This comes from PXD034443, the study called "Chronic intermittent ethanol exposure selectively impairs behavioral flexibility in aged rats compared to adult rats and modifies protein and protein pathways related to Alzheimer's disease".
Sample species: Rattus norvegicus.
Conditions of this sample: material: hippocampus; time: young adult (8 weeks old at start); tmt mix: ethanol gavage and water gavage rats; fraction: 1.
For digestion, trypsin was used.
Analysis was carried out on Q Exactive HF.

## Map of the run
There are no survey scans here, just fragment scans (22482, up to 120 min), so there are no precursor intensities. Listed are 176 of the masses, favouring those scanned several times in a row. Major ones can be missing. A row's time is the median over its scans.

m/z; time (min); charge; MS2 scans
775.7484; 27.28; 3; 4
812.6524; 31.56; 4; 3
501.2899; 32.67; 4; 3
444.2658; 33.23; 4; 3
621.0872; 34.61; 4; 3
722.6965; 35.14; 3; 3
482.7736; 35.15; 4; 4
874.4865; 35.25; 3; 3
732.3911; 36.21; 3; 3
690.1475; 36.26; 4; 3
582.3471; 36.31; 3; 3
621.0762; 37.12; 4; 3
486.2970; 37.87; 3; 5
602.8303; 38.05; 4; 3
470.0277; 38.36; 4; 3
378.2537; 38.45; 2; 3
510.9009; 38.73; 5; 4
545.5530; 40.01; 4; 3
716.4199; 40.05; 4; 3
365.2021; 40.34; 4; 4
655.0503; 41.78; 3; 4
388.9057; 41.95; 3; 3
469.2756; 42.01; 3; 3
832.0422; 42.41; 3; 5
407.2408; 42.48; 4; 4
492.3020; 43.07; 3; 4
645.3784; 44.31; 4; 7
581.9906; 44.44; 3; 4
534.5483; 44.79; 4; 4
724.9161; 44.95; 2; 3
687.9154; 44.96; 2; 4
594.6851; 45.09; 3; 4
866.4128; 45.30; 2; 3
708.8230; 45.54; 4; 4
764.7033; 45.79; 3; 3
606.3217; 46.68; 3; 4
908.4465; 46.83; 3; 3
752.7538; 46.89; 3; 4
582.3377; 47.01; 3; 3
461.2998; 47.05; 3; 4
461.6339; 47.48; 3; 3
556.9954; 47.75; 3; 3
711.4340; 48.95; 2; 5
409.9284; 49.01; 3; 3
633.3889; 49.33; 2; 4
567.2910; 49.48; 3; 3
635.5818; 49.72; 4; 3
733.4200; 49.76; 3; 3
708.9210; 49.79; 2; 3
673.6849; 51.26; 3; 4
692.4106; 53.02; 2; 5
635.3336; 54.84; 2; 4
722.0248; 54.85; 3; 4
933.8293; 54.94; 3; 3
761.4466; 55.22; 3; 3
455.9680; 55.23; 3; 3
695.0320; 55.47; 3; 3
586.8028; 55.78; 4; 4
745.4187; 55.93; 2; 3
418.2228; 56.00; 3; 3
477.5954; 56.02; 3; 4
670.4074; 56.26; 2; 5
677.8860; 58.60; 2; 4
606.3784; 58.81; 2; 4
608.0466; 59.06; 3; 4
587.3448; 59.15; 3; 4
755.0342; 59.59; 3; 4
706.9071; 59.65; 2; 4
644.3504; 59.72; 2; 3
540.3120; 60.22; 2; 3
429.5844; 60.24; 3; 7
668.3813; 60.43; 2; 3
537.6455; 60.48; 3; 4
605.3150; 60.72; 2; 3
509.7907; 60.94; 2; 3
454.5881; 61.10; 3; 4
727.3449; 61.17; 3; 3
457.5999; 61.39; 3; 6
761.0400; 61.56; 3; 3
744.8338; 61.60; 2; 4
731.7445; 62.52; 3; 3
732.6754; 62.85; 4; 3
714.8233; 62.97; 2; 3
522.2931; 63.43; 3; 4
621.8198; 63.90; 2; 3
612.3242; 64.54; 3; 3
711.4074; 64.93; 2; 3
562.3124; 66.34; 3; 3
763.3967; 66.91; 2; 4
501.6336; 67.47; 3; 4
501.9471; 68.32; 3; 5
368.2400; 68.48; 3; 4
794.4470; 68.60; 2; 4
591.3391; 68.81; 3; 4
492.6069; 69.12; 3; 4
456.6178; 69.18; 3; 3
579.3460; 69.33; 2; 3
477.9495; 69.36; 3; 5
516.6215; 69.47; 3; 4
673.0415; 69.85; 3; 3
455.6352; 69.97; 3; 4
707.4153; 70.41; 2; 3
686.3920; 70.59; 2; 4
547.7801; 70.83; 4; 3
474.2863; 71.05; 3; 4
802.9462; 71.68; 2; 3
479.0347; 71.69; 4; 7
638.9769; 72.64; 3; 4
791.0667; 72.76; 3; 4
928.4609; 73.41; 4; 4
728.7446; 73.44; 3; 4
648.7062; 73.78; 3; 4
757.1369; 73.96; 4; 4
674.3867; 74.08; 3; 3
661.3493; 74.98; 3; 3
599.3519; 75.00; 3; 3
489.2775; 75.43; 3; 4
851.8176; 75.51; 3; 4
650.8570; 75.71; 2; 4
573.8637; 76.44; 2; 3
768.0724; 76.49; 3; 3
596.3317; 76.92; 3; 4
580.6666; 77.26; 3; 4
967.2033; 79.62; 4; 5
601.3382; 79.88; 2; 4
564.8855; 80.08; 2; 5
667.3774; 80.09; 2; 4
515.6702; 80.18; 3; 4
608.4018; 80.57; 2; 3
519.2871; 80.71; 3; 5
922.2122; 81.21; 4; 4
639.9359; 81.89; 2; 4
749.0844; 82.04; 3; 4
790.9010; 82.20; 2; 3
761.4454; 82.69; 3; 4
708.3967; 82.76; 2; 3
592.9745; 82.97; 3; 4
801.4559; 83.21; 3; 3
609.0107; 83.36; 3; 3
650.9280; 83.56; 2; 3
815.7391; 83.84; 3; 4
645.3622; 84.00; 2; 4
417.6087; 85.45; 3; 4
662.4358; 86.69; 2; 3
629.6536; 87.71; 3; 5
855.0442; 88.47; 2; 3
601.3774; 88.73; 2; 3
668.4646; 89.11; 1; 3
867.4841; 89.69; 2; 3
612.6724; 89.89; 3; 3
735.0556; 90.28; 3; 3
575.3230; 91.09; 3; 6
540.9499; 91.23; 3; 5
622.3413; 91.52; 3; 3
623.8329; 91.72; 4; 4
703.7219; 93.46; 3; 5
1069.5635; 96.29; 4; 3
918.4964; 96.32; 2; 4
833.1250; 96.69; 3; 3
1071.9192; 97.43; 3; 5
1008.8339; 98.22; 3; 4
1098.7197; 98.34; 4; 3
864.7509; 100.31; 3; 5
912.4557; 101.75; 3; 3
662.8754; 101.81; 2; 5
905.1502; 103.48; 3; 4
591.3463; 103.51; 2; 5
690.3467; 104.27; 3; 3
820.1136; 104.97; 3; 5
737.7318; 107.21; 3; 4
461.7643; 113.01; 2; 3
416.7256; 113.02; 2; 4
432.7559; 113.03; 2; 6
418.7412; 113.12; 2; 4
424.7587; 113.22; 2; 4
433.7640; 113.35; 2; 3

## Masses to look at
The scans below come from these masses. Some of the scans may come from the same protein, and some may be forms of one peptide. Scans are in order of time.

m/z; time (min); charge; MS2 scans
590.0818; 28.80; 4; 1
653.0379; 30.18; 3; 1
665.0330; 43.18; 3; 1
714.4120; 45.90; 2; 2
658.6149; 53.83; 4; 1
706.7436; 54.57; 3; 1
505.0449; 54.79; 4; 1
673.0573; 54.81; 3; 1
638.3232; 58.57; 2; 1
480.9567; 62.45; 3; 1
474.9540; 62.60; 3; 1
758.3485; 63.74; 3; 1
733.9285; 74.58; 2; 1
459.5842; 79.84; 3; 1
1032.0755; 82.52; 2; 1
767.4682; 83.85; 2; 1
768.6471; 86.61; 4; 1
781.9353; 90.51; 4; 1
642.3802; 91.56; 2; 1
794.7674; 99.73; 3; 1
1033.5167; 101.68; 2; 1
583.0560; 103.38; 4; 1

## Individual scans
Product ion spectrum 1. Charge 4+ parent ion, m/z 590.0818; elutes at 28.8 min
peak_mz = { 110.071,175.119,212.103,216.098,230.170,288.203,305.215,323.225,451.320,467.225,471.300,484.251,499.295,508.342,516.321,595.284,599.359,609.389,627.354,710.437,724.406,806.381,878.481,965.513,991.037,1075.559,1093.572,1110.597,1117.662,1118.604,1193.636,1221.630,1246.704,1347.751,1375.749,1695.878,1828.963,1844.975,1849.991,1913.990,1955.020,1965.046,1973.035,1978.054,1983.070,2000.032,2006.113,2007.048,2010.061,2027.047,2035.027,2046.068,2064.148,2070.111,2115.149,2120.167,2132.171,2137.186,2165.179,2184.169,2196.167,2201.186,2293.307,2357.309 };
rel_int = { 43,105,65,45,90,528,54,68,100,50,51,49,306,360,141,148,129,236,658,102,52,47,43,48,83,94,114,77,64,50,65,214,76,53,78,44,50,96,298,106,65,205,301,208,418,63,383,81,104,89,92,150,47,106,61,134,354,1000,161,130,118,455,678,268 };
Labelled peaks: 175.119 is y1 | 288.203 is y2 | 1117.662 is b4 | 1246.704 is b5 | 1375.749 is b6 | 2070.111 is b9 | 2006.113 is b9-CH4SO | 2165.179 is b10-H2O | 1347.751 is a6 | 2357.309 is prec | 110.071 is immonium H | 305.215 is intact tag
Possible peptides:
#1 [+304.2071]-K[+304.2071]NHEEEM[+15.9949]K[+304.2071]DLR (0.90)
From: Keratin, type I cytoskeletal 10 (KRT10, P13645, Homo sapiens) (or a close relative), a common contaminant

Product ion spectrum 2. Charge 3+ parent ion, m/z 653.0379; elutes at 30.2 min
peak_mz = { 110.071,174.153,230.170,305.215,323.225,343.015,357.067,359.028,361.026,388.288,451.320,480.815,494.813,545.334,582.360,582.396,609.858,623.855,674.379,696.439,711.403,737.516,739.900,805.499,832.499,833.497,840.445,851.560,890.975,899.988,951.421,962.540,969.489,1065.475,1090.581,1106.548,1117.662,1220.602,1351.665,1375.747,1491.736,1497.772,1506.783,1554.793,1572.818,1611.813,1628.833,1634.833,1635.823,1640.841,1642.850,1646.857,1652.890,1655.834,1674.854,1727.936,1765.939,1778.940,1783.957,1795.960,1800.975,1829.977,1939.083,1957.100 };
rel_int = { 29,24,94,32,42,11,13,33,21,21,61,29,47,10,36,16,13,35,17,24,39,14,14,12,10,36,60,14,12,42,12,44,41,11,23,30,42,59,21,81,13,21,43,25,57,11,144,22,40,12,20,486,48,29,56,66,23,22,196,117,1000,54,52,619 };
Labelled peaks: 451.320 is y1 | 582.360 is y2 | 711.403 is y3 | 840.445 is y4 | 969.489 is y5 | 1106.548 is y6 | 737.516 is b1 | 851.560 is b2 | 494.813 is b3 2+ | 1117.662 is b4 | 623.855 is b5 2+ | 1375.747 is b6 | 1506.783 is b7 | 1957.100 is prec | 110.071 is immonium H | 305.215 is intact tag
Possible peptides:
#1 [+304.2071]-K[+304.2071]NHEEEMK[+304.2071] (0.90)
From: Keratin, type I cytoskeletal 10 (KRT10, P13645, Homo sapiens) (or a close relative), a common contaminant

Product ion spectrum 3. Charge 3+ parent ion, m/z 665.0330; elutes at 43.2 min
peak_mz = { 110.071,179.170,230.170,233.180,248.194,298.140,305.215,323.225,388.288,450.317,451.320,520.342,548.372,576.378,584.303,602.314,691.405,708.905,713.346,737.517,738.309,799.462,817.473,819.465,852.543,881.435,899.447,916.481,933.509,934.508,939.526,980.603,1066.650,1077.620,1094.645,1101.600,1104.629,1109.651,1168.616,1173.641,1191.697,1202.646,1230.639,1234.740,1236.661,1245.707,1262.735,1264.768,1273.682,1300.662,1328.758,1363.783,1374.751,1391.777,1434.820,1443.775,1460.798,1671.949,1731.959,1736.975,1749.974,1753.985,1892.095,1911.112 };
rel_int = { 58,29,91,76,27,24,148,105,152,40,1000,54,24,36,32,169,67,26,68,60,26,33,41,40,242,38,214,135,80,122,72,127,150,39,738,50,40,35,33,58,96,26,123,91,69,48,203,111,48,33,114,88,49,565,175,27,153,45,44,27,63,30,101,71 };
Labelled peaks: 451.320 is y1 | 602.314 is y2 | 899.447 is y5 | 737.517 is b1 | 852.543 is b2 | 980.603 is b3 | 1094.645 is b4 | 1191.697 is b5 | 1262.735 is b6 | 1391.777 is b7 | 584.303 is y2-H2O | 713.346 is y3-H2O | 881.435 is y5-H2O | 1077.620 is b4-NH3 | 1245.707 is b6-NH3 | 1374.751 is b7-NH3 | 1066.650 is a4 | 1234.740 is a6 | 1363.783 is a7 | 298.140 is internal PAE | 305.215 is intact tag
Possible peptides:
#1 [+304.2071]-K[+304.2071]DQNPAEC[+47.9847]K[+304.2071] (0.90)
From: RCG48740, isoform CRA_b (Nap1l1, A6IGG8)

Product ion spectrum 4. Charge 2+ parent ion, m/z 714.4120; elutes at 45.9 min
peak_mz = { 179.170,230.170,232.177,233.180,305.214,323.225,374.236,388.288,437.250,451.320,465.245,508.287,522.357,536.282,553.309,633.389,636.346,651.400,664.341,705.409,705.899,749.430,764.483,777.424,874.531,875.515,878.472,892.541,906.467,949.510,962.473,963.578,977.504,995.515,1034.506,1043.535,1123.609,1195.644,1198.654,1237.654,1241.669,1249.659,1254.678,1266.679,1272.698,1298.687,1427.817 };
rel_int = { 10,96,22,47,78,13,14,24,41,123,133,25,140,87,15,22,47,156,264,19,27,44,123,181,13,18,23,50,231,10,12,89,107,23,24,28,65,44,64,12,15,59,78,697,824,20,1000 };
Labelled peaks: 451.320 is y1 | 522.357 is y2 | 651.400 is y3 | 764.483 is y4 | 892.541 is y5 | 963.578 is y6 | 465.245 is b1 | 536.282 is b2 | 664.341 is b3 | 777.424 is b4 | 906.467 is b5 | 977.504 is b6 | 633.389 is y3-H2O | 374.236 is y4-NH3 2+ | 874.531 is y5-H2O | 875.515 is y5-NH3 | 437.250 is a1 | 508.287 is a2 | 636.346 is a3 | 749.430 is a4 | 878.472 is a5 | 949.510 is a6 | 705.409 is prec-H2O 2+ | 705.899 is prec-NH3 2+ | 1427.817 is prec | 305.214 is intact tag
Possible peptides:
#1 [+304.2071]-C[+57.0215]AQIEAK[+304.2071] (0.99)
From: RCG48740, isoform CRA_b (Nap1l1, A6IGG8)

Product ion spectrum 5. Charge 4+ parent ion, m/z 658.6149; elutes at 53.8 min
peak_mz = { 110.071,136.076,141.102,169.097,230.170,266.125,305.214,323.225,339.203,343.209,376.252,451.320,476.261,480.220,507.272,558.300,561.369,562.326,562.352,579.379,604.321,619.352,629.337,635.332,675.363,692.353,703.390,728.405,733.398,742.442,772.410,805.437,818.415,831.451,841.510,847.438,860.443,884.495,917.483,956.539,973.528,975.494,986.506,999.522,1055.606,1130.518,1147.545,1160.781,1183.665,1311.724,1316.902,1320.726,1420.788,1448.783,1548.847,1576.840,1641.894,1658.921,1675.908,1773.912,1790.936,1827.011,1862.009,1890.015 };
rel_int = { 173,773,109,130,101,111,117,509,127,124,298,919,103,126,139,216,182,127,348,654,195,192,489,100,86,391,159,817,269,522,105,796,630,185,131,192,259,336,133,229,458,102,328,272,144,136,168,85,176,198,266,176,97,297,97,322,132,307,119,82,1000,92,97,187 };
Labelled peaks: 451.320 is y1 | 579.379 is y2 | 742.442 is y3 | 841.510 is y4 | 956.539 is y5 | 1055.606 is y6 | 1320.726 is y8 | 1658.921 is y11 | 1827.011 is y13 | 805.437 is b5 | 973.528 is b7 | 1183.665 is b9 | 1311.724 is b10 | 1448.783 is b11 | 1576.840 is b12 | 1675.908 is b13 | 1790.936 is b14 | 1890.015 is b15 | 561.369 is y2-H2O | 562.352 is y2-NH3 | 1641.894 is y11-NH3 | 1773.912 is b14-NH3 | 1420.788 is a11 | 1548.847 is a12 | 1862.009 is a15 | 141.102 is internal PA-CO | 169.097 is internal PA | 266.125 is internal QH | 339.203 is internal PLQ | 476.261 is internal PLQH | 480.220 is internal HQVD | 604.321 is internal PLQHQ | 703.390 is internal PLQHQV | 110.071 is immonium H | 136.076 is immonium Y | 305.214 is intact tag
Possible peptides:
#1 [+304.2071]-LGQSDPAPLQHQVDVYQK[+304.2071] (0.99)
From: Transketolase (Tkt, P50137)

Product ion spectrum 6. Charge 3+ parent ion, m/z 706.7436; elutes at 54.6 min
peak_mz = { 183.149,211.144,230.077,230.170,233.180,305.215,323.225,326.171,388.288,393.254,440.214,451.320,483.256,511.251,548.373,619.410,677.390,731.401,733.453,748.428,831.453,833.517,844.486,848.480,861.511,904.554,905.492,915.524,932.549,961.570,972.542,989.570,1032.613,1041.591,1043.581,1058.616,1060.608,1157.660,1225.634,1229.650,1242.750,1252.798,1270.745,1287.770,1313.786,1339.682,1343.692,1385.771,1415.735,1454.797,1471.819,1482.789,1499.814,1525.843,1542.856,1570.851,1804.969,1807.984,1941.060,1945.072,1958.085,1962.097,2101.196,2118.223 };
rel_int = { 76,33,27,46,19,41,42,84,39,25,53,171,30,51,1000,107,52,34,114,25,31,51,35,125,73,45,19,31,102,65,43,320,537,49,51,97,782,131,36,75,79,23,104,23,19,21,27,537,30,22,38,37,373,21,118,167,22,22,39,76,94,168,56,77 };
Labelled peaks: 451.320 is y1 | 548.373 is y2 | 619.410 is y3 | 733.453 is y4 | 848.480 is y5 | 961.570 is y6 | 1058.616 is y7 | 677.390 is b3 | 748.428 is b4 | 861.511 is b5 | 932.549 is b6 | 989.570 is b7 | 1060.608 is b8 | 1157.660 is b9 | 1270.745 is b10 | 1385.771 is b11 | 1499.814 is b12 | 1570.851 is b13 | 831.453 is y5-NH3 | 1041.591 is y7-NH3 | 731.401 is b4-NH3 | 844.486 is b5-NH3 | 915.524 is b6-NH3 | 972.542 is b7-NH3 | 1043.581 is b8-NH3 | 1482.789 is b12-NH3 | 833.517 is a5 | 904.554 is a6 | 1032.613 is a8 | 1242.750 is a10 | 1471.819 is a12 | 1542.856 is a13 | 2118.223 is prec | 183.149 is internal PL-CO | 211.144 is internal PL | 230.077 is internal DN | 326.171 is internal PLD | 440.214 is internal PLDN | 511.251 is internal PLDNA | 305.215 is intact tag
Possible peptides:
#1 [+304.2071]-RSEALAGAPLDNAPK[+304.2071] (0.99)
From: Large ribosomal subunit protein bL12m (Mrpl12, D3ZXF9)

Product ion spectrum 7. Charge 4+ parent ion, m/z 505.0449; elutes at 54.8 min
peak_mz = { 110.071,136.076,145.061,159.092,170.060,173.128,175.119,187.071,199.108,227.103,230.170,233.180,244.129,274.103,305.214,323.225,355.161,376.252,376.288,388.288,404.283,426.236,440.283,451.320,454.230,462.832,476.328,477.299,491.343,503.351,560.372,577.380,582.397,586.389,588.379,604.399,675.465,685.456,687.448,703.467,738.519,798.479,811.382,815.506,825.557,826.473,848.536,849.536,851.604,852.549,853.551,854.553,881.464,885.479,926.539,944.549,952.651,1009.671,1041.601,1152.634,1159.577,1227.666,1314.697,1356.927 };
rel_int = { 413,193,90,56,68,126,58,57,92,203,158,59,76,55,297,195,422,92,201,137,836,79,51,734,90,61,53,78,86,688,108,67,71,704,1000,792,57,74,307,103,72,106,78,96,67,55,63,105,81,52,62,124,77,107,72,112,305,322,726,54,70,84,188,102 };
Labelled peaks: 451.320 is y1 | 588.379 is y2 | 687.448 is y3 | 815.506 is y4 | 944.549 is y5 | 1041.601 is y6 | 1227.666 is y8 | 1314.697 is y9 | 404.283 is b1 | 503.351 is b2 | 604.399 is b3 | 703.467 is b4 | 798.479 is y4-NH3 | 926.539 is y5-H2O | 1152.634 is y7-H2O | 586.389 is b3-H2O | 685.456 is b4-H2O | 376.288 is a1 | 145.061 is internal SG | 187.071 is internal GE | 199.108 is internal EP-CO | 227.103 is internal EP | 244.129 is internal VSG | 274.103 is internal SGE | 355.161 is internal PEQ | 454.230 is internal PEQV | 110.071 is immonium H | 305.214 is intact tag
Possible peptides:
#1 [+304.2071]-VVTVSGEPEQVHK[+304.2071] (0.99)
From: NOVA alternative splicing regulator 2 (Nova2, F1M4H5)

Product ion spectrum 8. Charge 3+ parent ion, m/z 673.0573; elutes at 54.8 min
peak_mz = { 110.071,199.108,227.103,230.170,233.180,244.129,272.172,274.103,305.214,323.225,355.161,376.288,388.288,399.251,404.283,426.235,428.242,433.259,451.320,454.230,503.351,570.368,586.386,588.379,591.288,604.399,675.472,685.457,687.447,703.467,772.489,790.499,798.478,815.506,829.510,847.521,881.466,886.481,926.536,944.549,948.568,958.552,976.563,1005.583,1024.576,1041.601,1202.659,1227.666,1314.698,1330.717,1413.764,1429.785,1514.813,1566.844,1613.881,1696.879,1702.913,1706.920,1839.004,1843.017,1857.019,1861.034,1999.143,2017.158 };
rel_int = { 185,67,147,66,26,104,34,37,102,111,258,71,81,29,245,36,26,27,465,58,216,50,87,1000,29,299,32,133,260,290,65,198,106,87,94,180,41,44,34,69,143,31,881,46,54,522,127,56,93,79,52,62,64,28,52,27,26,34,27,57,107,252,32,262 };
The same neutral mass as scan 7, in a different charge state and at about the same time. Recurring here: that scan's y1, y2, y3, y4, y5, y6, y8 and y9.
Labelled peaks: 451.320 is y1 | 588.379 is y2 | 687.447 is y3 | 815.506 is y4 | 944.549 is y5 | 1041.601 is y6 | 1227.666 is y8 | 1314.698 is y9 | 1413.764 is y10 | 1514.813 is y11 | 1613.881 is y12 | 404.283 is b1 | 503.351 is b2 | 604.399 is b3 | 703.467 is b4 | 790.499 is b5 | 847.521 is b6 | 976.563 is b7 | 1202.659 is b9 | 1330.717 is b10 | 1429.785 is b11 | 1566.844 is b12 | 570.368 is y2-H2O | 798.478 is y4-NH3 | 926.536 is y5-H2O | 1024.576 is y6-NH3 | 586.386 is b3-H2O | 685.457 is b4-H2O | 772.489 is b5-H2O | 829.510 is b6-H2O | 958.552 is b7-H2O | 376.288 is a1 | 675.472 is a4 | 948.568 is a7 | 2017.158 is prec | 199.108 is internal EP-CO | 227.103 is internal EP | 244.129 is internal VSG | 274.103 is internal SGE | 355.161 is internal PEQ | 454.230 is internal PEQV | 591.288 is internal PEQVH | 110.071 is immonium H | 305.214 is intact tag
Possible peptides:
#1 [+304.2071]-VVTVSGEPEQVHK[+304.2071] (0.99)
From: NOVA alternative splicing regulator 2 (Nova2, F1M4H5)

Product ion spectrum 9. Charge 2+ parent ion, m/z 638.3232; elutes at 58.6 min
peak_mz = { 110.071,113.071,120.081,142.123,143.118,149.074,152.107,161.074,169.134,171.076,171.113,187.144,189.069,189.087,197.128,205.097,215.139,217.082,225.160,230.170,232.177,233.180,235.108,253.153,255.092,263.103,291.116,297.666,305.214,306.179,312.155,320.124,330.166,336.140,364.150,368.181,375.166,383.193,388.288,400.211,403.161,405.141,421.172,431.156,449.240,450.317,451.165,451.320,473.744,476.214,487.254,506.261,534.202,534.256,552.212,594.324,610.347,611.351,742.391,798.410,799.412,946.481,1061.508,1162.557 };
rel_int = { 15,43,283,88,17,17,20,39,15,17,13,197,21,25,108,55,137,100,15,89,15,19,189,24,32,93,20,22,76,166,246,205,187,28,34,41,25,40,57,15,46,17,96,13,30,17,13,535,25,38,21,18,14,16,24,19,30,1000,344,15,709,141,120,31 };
Labelled peaks: 451.320 is y1 | 611.351 is y2 | 742.391 is y3 | 799.412 is y4 | 400.211 is y4 2+ | 946.481 is y5 | 473.744 is y5 2+ | 1061.508 is y6 | 1162.557 is y7 | 215.139 is b2 | 330.166 is b3 | 534.256 is b5 | 594.324 is y2-NH3 | 197.128 is b2-H2O | 312.155 is b3-H2O | 187.144 is a2 | 506.261 is a5 | 161.074 is internal GM-CO | 189.069 is internal GM | 189.087 is internal TD-CO | 205.097 is internal FG | 217.082 is internal TD | 235.108 is internal DF-CO | 263.103 is internal DF | 320.124 is internal DFG | 336.140 is internal FGM | 364.150 is internal TDF | 421.172 is internal TDFG | 451.165 is internal DFGM | 120.081 is immonium F | 305.214 is intact tag
Possible peptides:
#1 ITDFGMC[+57.0215]K[+304.2071] (0.99)
From: Protein kinase C gamma type (Prkcg, P63319)

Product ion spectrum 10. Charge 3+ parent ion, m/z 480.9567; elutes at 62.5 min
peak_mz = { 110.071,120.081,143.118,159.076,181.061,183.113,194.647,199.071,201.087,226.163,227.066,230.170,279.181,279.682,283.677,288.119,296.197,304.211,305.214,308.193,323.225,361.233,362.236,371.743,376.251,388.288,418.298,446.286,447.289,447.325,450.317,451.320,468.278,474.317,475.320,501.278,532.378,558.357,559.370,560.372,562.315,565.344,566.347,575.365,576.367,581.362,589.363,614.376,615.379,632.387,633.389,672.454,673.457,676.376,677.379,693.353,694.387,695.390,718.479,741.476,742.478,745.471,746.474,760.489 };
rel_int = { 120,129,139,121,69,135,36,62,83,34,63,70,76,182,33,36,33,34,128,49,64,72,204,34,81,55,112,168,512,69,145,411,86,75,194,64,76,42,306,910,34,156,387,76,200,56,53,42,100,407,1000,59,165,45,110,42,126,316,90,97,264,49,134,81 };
Labelled peaks: 451.320 is y1 | 226.163 is y1 2+ | 566.347 is y2 | 283.677 is y2 2+ | 695.390 is y3 | 362.236 is b1 | 475.320 is b2 | 576.367 is b3 | 633.389 is b4 | 746.474 is b5 | 677.379 is y3-H2O | 558.357 is b3-H2O | 615.379 is b4-H2O | 447.325 is a2 | 718.479 is a5 | 305.214 is intact tag
Possible peptides:
#1 [+304.2071]-GITGIEDK[+304.2071] (0.99)
From: Transketolase (Tkt, P50137)

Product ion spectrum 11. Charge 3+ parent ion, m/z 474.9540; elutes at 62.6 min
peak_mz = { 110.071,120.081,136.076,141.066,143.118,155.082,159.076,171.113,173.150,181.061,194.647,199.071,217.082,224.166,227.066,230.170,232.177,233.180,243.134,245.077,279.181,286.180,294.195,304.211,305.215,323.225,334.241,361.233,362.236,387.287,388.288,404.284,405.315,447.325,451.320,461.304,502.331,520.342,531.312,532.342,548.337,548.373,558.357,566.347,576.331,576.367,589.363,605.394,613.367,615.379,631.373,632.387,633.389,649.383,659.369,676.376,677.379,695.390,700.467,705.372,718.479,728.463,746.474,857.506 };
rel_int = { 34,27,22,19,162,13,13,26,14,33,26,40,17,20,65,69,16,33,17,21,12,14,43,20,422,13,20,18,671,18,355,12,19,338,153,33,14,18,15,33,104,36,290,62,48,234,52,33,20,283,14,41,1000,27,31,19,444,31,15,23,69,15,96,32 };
Relative to scan 10, the neutral mass is about 18.01 Da lighter. The peaks in common include that scan's b1, b3, b4, b5, y1 and y2. Shifted by that mass: scan 10's y3 to 677.379.
Labelled peaks: 451.320 is y1 | 566.347 is y2 | 677.379 is y3 | 531.312 is y7 2+ | 362.236 is b1 | 576.367 is b3 | 633.389 is b4 | 746.474 is b5 | 857.506 is b6 | 548.337 is y2-H2O | 659.369 is y3-H2O | 558.357 is b3-H2O | 615.379 is b4-H2O | 728.463 is b5-H2O | 334.241 is a1 | 447.325 is a2 | 548.373 is a3 | 605.394 is a4 | 718.479 is a5 | 141.066 is internal TG-H2O | 143.118 is internal GI-CO | 159.076 is internal TG | 171.113 is internal GI | 199.071 is internal E[-18.0106]D-CO | 227.066 is internal E[-18.0106]D | 305.215 is intact tag
Possible peptides:
#1 [+304.2071]-GITGIE[-18.0106]DK[+304.2071] (0.85)
From: Transketolase (Tkt, P50137)

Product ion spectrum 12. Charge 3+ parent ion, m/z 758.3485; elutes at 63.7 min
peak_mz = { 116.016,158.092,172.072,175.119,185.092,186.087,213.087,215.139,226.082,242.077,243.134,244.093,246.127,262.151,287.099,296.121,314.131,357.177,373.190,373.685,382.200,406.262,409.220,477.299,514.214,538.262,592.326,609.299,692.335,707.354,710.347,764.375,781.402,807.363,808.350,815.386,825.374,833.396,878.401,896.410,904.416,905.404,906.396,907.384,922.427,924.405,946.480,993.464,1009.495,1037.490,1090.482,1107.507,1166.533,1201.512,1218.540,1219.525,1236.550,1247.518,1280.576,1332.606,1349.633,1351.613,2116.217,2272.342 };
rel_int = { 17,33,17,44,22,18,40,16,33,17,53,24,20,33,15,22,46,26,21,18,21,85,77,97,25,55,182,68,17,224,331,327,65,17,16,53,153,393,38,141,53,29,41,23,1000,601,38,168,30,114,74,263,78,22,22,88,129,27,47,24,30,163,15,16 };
Labelled peaks: 175.119 is y1 | 262.151 is y2 | 409.220 is y3 | 538.262 is y4 | 609.299 is y5 | 710.347 is y6 | 825.374 is y7 | 922.427 is y8 | 993.464 is y9 | 1107.507 is y10 | 1236.550 is y11 | 1349.633 is y12 | 406.262 is b1 | 477.299 is b2 | 592.326 is b3 | 707.354 is b4 | 764.375 is b5 | 924.405 is b6 | 1037.490 is b7 | 1166.533 is b8 | 1280.576 is b9 | 1351.613 is b10 | 158.092 is y1-NH3 | 692.335 is y6-H2O | 807.363 is y7-H2O | 808.350 is y7-NH3 | 904.416 is y8-H2O | 905.404 is y8-NH3 | 1090.482 is y10-NH3 | 1218.540 is y11-H2O | 1219.525 is y11-NH3 | 1332.606 is y12-NH3 | 906.396 is b6-H2O | 896.410 is a6 | 1009.495 is a7 | 185.092 is internal PD-CO | 186.087 is internal NA | 213.087 is internal PD | 215.139 is internal LE-CO | 226.082 is internal EN-H2O | 243.134 is internal LE | 244.093 is internal EN | 357.177 is internal LEN | 514.214 is internal PDTAE
Possible peptides:
#1 [+304.2071]-TADDGC[+57.0215]LENAPDTAEFSR (0.99)
From: Neuroendocrine protein 7B2 (Scg5, P27682)

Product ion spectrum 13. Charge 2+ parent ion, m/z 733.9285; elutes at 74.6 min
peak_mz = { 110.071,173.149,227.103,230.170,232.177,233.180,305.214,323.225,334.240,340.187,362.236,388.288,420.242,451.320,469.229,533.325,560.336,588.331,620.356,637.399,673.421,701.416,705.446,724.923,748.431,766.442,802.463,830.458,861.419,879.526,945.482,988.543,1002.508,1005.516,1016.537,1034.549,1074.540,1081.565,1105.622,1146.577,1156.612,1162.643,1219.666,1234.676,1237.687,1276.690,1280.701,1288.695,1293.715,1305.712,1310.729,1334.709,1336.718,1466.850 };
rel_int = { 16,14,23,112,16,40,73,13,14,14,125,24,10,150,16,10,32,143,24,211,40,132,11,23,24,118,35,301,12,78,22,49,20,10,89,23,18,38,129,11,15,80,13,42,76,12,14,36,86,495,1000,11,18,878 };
Labelled peaks: 451.320 is y1 | 637.399 is y2 | 766.442 is y3 | 879.526 is y4 | 1105.622 is y6 | 362.236 is b1 | 588.331 is b3 | 701.416 is b4 | 830.458 is b5 | 1016.537 is b6 | 748.431 is y3-H2O | 334.240 is a1 | 560.336 is a3 | 673.421 is a4 | 802.463 is a5 | 988.543 is a6 | 724.923 is prec-H2O 2+ | 1466.850 is prec | 340.187 is internal PEL | 469.229 is internal PELE | 305.214 is intact tag
Possible peptides:
#1 [+304.2071]-GPELEWK[+304.2071] (0.99)
From: NADH:ubiquinone oxidoreductase subunit V3 (Ndufv3, G3V644)

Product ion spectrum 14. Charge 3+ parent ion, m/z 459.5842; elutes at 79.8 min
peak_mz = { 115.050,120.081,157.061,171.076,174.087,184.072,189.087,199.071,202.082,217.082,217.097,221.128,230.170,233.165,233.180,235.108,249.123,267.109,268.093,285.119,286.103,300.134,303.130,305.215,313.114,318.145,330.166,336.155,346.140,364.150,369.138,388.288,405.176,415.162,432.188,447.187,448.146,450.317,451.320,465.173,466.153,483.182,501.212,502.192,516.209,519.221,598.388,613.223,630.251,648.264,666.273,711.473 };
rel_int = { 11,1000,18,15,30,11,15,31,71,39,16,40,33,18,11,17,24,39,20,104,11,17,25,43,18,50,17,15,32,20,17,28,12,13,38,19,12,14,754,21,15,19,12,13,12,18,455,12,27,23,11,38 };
Labelled peaks: 451.320 is y1 | 598.388 is y2 | 711.473 is y3 | 202.082 is b2 | 303.130 is b3 | 666.273 is b6 | 184.072 is b2-H2O | 285.119 is b3-H2O | 286.103 is b3-NH3 | 432.188 is b4-H2O | 519.221 is b5-H2O | 648.264 is b6-H2O | 174.087 is a2 | 171.076 is internal ST-H2O | 189.087 is internal ST | 199.071 is internal SE-H2O | 217.082 is internal SE | 217.097 is internal FS-H2O | 221.128 is internal TF-CO | 235.108 is internal FS | 249.123 is internal TF | 318.145 is internal STF-H2O | 330.166 is internal SEL | 336.155 is internal STF | 346.140 is internal FSE-H2O | 364.150 is internal FSE | 120.081 is immonium F | 305.215 is intact tag
Possible peptides:
#1 NSTFSELFK[+304.2071] (0.99)
From: Transketolase (Tkt, P50137)

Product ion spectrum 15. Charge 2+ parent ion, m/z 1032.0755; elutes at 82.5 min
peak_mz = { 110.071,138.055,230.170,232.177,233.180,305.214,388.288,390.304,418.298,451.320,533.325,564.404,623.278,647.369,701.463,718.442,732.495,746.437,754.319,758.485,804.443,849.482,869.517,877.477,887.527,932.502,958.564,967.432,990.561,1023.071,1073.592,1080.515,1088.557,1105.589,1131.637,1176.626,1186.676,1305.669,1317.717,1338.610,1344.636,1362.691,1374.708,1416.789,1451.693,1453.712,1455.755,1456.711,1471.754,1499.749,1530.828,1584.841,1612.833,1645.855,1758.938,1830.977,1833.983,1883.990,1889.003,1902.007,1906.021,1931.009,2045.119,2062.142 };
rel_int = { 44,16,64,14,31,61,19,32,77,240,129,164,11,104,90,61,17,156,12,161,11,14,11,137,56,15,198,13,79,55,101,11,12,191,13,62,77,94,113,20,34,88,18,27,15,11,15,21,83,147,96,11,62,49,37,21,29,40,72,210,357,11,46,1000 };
Labelled peaks: 451.320 is y1 | 564.404 is y2 | 701.463 is y3 | 758.485 is y4 | 887.527 is y5 | 958.564 is y6 | 1073.592 is y7 | 1186.676 is y8 | 1317.717 is y9 | 1416.789 is y10 | 1530.828 is y11 | 1645.855 is y12 | 418.298 is b1 | 533.325 is b2 | 647.369 is b3 | 746.437 is b4 | 877.477 is b5 | 990.561 is b6 | 1105.589 is b7 | 1176.626 is b8 | 1305.669 is b9 | 1362.691 is b10 | 1499.749 is b11 | 1612.833 is b12 | 869.517 is y5-H2O | 1088.557 is b7-NH3 | 390.304 is a1 | 718.442 is a4 | 849.482 is a5 | 1471.754 is a11 | 1584.841 is a12 | 1023.071 is prec-H2O 2+ | 110.071 is immonium H | 305.214 is intact tag
Possible peptides:
#1 [+304.2071]-LDNVMLDAEGHIK[+304.2071] (0.99)
From: Protein kinase C gamma type (Prkcg, P63319)

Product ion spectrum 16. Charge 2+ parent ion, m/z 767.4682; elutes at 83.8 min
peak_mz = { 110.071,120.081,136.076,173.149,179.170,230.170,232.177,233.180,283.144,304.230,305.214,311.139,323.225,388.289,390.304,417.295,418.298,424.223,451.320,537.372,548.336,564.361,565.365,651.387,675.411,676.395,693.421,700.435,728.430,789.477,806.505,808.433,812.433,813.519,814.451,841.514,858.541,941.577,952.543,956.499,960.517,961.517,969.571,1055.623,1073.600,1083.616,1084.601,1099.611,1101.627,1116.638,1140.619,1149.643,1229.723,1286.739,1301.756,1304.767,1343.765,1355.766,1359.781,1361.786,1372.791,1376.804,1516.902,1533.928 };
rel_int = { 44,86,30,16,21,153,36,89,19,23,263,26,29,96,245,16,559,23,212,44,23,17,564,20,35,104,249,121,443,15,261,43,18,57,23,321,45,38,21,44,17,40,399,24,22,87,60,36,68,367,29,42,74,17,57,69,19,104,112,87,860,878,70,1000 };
Labelled peaks: 451.320 is y1 | 693.421 is y3 | 806.505 is y4 | 1116.638 is y6 | 418.298 is b1 | 565.365 is b2 | 728.430 is b3 | 841.514 is b4 | 969.571 is b5 | 1083.616 is b6 | 548.336 is y2-NH3 | 675.411 is y3-H2O | 676.395 is y3-NH3 | 789.477 is y4-NH3 | 1099.611 is y6-NH3 | 952.543 is b5-NH3 | 390.304 is a1 | 537.372 is a2 | 700.435 is a3 | 813.519 is a4 | 941.577 is a5 | 1055.623 is a6 | 1533.928 is prec | 283.144 is internal FY-CO | 311.139 is internal FY | 424.223 is internal FYL | 120.081 is immonium F | 136.076 is immonium Y | 305.214 is intact tag
Possible peptides:
#1 [+304.2071]-IFYLQNK[+304.2071] (0.99)
From: Urea transporter 1 (Slc14a1, A0A8I5ZWN6)

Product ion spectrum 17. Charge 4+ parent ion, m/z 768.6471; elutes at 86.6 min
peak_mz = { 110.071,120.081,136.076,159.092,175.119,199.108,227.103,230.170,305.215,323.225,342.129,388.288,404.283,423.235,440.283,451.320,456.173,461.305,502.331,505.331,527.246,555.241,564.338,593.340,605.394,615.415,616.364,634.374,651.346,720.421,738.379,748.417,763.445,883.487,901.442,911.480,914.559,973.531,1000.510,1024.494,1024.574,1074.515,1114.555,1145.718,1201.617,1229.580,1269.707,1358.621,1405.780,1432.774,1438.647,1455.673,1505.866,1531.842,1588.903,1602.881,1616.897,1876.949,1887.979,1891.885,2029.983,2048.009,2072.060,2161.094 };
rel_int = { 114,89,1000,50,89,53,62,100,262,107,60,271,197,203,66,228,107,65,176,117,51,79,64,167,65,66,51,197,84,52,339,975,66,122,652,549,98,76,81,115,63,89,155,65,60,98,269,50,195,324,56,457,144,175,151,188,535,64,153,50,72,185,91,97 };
Labelled peaks: 175.119 is y1 | 423.235 is y3 | 651.346 is y5 | 738.379 is y6 | 901.442 is y7 | 1000.510 is y8 | 1114.555 is y9 | 1229.580 is y10 | 1358.621 is y11 | 1455.673 is y12 | 1887.979 is y13 | 2048.009 is y14 | 2161.094 is y15 | 404.283 is b1 | 505.331 is b2 | 634.374 is b3 | 748.417 is b4 | 911.480 is b5 | 1616.897 is b8 | 2072.060 is b12 | 1438.647 is y12-NH3 | 2029.983 is y14-H2O | 616.364 is b3-H2O | 720.421 is a4 | 883.487 is a5 | 1588.903 is a8 | 199.108 is internal PE-CO | 227.103 is internal PE | 342.129 is internal PED | 456.173 is internal PEDN | 555.241 is internal PEDNV | 593.340 is internal C[+57.0215]K[+304.2071] | 120.081 is immonium F | 136.076 is immonium Y | 305.215 is intact tag
Possible peptides:
#1 [+304.2071]-VTENYLC[+57.0215]K[+304.2071]PEDNVYSIDFTR (0.99)
From: Similar to Unc-119 protein homolog (Retinal protein 4) (RRG4) (Predicted), isoform CRA_a (Unc119b, A6J1W7)

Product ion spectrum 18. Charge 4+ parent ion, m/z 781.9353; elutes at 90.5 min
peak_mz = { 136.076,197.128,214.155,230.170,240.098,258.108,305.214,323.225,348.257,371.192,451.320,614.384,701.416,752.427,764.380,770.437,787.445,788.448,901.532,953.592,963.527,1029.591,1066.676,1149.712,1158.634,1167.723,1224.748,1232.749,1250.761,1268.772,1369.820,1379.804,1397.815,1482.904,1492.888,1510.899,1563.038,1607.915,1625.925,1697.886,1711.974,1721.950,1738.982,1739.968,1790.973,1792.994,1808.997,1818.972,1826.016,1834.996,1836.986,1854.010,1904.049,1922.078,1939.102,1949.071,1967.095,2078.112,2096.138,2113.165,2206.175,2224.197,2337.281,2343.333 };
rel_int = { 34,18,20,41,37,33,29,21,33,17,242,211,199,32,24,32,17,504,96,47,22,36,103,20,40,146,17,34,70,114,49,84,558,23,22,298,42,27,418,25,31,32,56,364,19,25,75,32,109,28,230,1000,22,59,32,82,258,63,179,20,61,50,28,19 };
Labelled peaks: 451.320 is y1 | 614.384 is y2 | 701.416 is y3 | 788.448 is y4 | 901.532 is y5 | 1029.591 is y6 | 1158.634 is y7 | 953.592 is b3 | 1066.676 is b4 | 1167.723 is b5 | 1268.772 is b6 | 1397.815 is b7 | 1510.899 is b8 | 1625.925 is b9 | 1739.968 is b10 | 1854.010 is b11 | 1967.095 is b12 | 2096.138 is b13 | 2224.197 is b14 | 2337.281 is b15 | 770.437 is y4-H2O | 1149.712 is b5-H2O | 1250.761 is b6-H2O | 1379.804 is b7-H2O | 1492.888 is b8-H2O | 1607.915 is b9-H2O | 1721.950 is b10-H2O | 1836.986 is b11-NH3 | 1949.071 is b12-H2O | 2078.112 is b13-H2O | 2206.175 is b14-H2O | 1369.820 is a7 | 1482.904 is a8 | 1711.974 is a10 | 1826.016 is a11 | 1939.102 is a12 | 240.098 is internal EQ-H2O | 258.108 is internal EQ | 371.192 is internal IEQ | 136.076 is immonium Y | 305.214 is intact tag
Possible peptides:
#1 [+304.2071]-SK[+304.2071]ELTTEIDNNIEQISSYK[+304.2071] (0.99)
From: Keratin, type I cytoskeletal 10 (KRT10, P13645, Homo sapiens) (or a close relative), a common contaminant

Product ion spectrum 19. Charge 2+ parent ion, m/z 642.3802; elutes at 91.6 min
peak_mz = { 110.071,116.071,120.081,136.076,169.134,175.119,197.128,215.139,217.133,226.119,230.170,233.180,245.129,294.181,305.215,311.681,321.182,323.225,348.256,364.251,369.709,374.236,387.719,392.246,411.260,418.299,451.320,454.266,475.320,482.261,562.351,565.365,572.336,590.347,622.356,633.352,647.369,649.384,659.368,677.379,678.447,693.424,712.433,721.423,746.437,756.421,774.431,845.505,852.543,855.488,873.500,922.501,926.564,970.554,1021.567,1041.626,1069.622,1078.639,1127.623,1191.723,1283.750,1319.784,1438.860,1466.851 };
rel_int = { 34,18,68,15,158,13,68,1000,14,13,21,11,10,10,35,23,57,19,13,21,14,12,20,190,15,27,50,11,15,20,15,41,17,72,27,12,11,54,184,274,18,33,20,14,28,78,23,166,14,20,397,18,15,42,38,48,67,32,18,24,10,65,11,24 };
Labelled peaks: 215.139 is y2 | 411.260 is y4 | 392.246 is b1 | 590.347 is b3 | 677.379 is b4 | 774.431 is b5 | 873.500 is b6 | 970.554 is b7 | 1069.622 is b8 | 197.128 is y2-H2O | 572.336 is b3-H2O | 659.368 is b4-H2O | 756.421 is b5-H2O | 855.488 is b6-H2O | 364.251 is a1 | 562.351 is a3 | 649.384 is a4 | 746.437 is a5 | 845.505 is a6 | 1041.626 is a8 | 1283.750 is prec | 294.181 is internal PVP | 482.261 is internal PTSPV | 305.215 is intact tag
Possible peptides:
#1 [+304.2071]-SPTSPVPVPV (0.99)
From: Protein kinase C gamma type (Prkcg, P63319)

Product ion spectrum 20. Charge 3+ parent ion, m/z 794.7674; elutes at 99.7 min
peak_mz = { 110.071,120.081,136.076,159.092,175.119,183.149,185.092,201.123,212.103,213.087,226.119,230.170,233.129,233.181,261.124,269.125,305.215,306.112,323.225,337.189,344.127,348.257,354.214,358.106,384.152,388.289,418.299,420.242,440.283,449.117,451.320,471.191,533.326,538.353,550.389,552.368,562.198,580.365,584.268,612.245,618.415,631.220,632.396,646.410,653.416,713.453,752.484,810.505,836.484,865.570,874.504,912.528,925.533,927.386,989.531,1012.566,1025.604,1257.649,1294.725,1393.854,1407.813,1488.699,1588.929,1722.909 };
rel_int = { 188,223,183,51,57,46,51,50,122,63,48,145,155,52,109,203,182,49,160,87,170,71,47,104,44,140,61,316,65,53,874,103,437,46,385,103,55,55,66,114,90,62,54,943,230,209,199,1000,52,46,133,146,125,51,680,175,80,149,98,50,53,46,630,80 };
Labelled peaks: 451.320 is y1 | 550.389 is y2 | 713.453 is y3 | 810.505 is y4 | 925.533 is y5 | 1012.566 is y6 | 420.242 is b1 | 533.326 is b2 | 646.410 is b3 | 874.504 is b5 | 989.531 is b6 | 1257.649 is b9 | 618.415 is a3 | 185.092 is internal DP-CO | 201.123 is internal LS | 212.103 is internal PN | 213.087 is internal DP | 233.129 is internal PY-CO | 261.124 is internal PY | 269.125 is internal PNG | 344.127 is internal PMD | 384.152 is internal DPNG | 584.268 is internal PNGLSD | 612.245 is internal PMDPNG | 136.076 is immonium Y | 305.215 is intact tag
Possible peptides:
#1 [+304.2071]-N[+0.9840]LIPMDPNGLSDPYVK[+304.2071] (0.99)
From: Protein kinase C gamma type (Prkcg, P63319) (or a close relative)

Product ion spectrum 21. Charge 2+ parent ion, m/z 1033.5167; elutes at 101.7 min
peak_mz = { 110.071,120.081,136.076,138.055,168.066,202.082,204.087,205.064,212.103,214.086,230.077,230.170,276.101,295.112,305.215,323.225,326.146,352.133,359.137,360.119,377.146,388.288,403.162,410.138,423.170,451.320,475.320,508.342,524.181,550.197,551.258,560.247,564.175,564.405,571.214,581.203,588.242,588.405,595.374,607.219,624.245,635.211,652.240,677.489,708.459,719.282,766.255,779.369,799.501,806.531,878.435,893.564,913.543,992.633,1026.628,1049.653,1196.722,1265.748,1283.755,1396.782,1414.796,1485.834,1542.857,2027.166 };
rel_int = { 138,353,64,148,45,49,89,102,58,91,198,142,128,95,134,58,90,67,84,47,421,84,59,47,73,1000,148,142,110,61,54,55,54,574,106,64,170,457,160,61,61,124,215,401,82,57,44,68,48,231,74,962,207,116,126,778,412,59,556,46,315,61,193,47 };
Labelled peaks: 451.320 is y1 | 564.405 is y2 | 677.489 is y3 | 806.531 is y4 | 893.564 is y5 | 992.633 is y6 | 1049.653 is y7 | 1196.722 is y8 | 1283.755 is y9 | 1414.796 is y10 | 1485.834 is y11 | 1542.857 is y12 | 230.077 is b2 | 377.146 is b3 | 524.181 is b4 | 581.203 is b5 | 652.240 is b6 | 1265.748 is y9-H2O | 1396.782 is y10-H2O | 359.137 is b3-H2O | 360.119 is b3-NH3 | 564.175 is b5-NH3 | 588.242 is b6-CH4SO | 635.211 is b6-NH3 | 719.282 is b7-CH4SO | 766.255 is b7-NH3 | 202.082 is a2 | 624.245 is a6 | 205.064 is internal M[+15.9949]G | 276.101 is internal M[+15.9949]GA | 295.112 is internal FM[+15.9949] | 352.133 is internal FM[+15.9949]G | 410.138 is internal DFM[+15.9949] | 423.170 is internal FM[+15.9949]GA | 120.081 is immonium F | 305.215 is intact tag
Possible peptides:
#1 NDFM[+15.9949]GAMSFGVSELLK[+304.2071] (0.99)
From: Protein kinase C gamma type (Prkcg, P63319)

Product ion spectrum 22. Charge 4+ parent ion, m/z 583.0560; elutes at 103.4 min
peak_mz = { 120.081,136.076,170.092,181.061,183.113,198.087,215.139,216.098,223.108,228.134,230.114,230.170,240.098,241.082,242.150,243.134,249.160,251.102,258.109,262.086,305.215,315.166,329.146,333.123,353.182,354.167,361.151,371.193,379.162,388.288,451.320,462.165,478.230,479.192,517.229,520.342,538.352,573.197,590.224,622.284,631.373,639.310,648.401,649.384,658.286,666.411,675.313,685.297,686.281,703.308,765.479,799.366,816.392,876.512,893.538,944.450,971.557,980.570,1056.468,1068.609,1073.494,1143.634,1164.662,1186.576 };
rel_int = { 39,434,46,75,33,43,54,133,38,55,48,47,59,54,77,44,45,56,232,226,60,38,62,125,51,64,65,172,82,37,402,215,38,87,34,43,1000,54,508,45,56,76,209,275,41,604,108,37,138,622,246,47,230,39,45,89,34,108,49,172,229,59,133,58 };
Labelled peaks: 451.320 is y1 | 538.352 is y2 | 666.411 is y3 | 765.479 is y4 | 893.538 is y5 | 980.570 is y6 | 1143.634 is y7 | 262.086 is b2 | 333.123 is b3 | 462.165 is b4 | 590.224 is b5 | 703.308 is b6 | 816.392 is b7 | 944.450 is b8 | 1073.494 is b9 | 1186.576 is b10 | 520.342 is y2-H2O | 648.401 is y3-H2O | 649.384 is y3-NH3 | 876.512 is y5-NH3 | 198.087 is b2-CH4SO | 573.197 is b5-NH3 | 639.310 is b6-CH4SO | 685.297 is b6-H2O | 686.281 is b6-NH3 | 799.366 is b7-NH3 | 1056.468 is b9-NH3 | 675.313 is a6 | 215.139 is internal EI-CO | 216.098 is internal SQ | 223.108 is internal YS-CO | 228.134 is internal QV | 230.114 is internal EQ-CO | 240.098 is internal EQ-H2O | 242.150 is internal QI | 243.134 is internal EI | 251.102 is internal YS | 258.109 is internal EQ | 315.166 is internal SQV | 329.146 is internal AEQ | 353.182 is internal EQI-H2O | 361.151 is internal YSQ-H2O | 371.193 is internal EQI | 379.162 is internal YSQ | 478.230 is internal YSQV | 136.076 is immonium Y | 305.215 is intact tag
Possible peptides:
#1 NM[+15.9949]AEQIIQEIYSQVQSK[+304.2071] (0.99)
From: Transketolase (Tkt, P50137)

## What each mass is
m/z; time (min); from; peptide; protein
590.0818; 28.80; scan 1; [+304.2071]-K[+304.2071]NHEEEM[+15.9949]K[+304.2071]DLR; KRT10 of Homo sapiens (or a close relative), a contaminant
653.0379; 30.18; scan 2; [+304.2071]-K[+304.2071]NHEEEMK[+304.2071]; KRT10 of Homo sapiens (or a close relative), a contaminant
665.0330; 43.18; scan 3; [+304.2071]-K[+304.2071]DQNPAEC[+47.9847]K[+304.2071]; Nap1l1
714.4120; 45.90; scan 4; [+304.2071]-C[+57.0215]AQIEAK[+304.2071]; Nap1l1
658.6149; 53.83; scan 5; [+304.2071]-LGQSDPAPLQHQVDVYQK[+304.2071]; Tkt
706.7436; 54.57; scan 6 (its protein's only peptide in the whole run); [+304.2071]-RSEALAGAPLDNAPK[+304.2071]; Mrpl12 (rests on one peptide)
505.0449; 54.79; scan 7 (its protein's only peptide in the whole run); [+304.2071]-VVTVSGEPEQVHK[+304.2071]; Nova2 (rests on one peptide)
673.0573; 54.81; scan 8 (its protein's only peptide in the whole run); [+304.2071]-VVTVSGEPEQVHK[+304.2071]; Nova2 (rests on one peptide)
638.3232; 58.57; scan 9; ITDFGMC[+57.0215]K[+304.2071]; Prkcg
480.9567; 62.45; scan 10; [+304.2071]-GITGIEDK[+304.2071]; Tkt
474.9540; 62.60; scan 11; [+304.2071]-GITGIE[-18.0106]DK[+304.2071]; Tkt
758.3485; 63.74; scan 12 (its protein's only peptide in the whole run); [+304.2071]-TADDGC[+57.0215]LENAPDTAEFSR; Scg5 (rests on one peptide)
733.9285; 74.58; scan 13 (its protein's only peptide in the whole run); [+304.2071]-GPELEWK[+304.2071]; Ndufv3 (rests on one peptide)
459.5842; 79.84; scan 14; NSTFSELFK[+304.2071]; Tkt
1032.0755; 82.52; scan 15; [+304.2071]-LDNVMLDAEGHIK[+304.2071]; Prkcg
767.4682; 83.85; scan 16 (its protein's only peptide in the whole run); [+304.2071]-IFYLQNK[+304.2071]; Slc14a1 (rests on one peptide)
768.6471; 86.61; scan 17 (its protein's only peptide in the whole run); [+304.2071]-VTENYLC[+57.0215]K[+304.2071]PEDNVYSIDFTR; Unc119b (rests on one peptide)
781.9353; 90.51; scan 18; [+304.2071]-SK[+304.2071]ELTTEIDNNIEQISSYK[+304.2071]; KRT10 of Homo sapiens (or a close relative), a contaminant
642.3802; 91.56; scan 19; [+304.2071]-SPTSPVPVPV; Prkcg
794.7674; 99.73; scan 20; [+304.2071]-N[+0.9840]LIPMDPNGLSDPYVK[+304.2071]; Prkcg (or a close relative)
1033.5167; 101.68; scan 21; NDFM[+15.9949]GAMSFGVSELLK[+304.2071]; Prkcg
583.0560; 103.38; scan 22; NM[+15.9949]AEQIIQEIYSQVQSK[+304.2071]; Tkt

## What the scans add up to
- Scans 1, 2 and 18: 3 peptides of Keratin, type I cytoskeletal 10 (KRT10, P13645, Homo sapiens), a common contaminant. These scans cover residues 285-295 and 344-362 of its 584 residues. 1 of the peptides could also come from a close relative.
- Scans 3 and 4: 2 peptides of RCG48740, isoform CRA_b (Nap1l1, A6IGG8). These scans cover residues 25-31 and 318-326 of its 328 residues.
- Scans 5, 10, 11, 14 and 22: 4 peptides of Transketolase (Tkt, P50137). These scans cover residues 187-204, 247-254, 265-281 and 344-352 of its 623 residues.
- Scans 9, 15, 19, 20 and 21: 5 peptides of Protein kinase C gamma type (Prkcg, P63319). These scans cover residues 182-197, 253-268, 483-503 and 687-696 of its 697 residues. 1 of the peptides could also come from a close relative.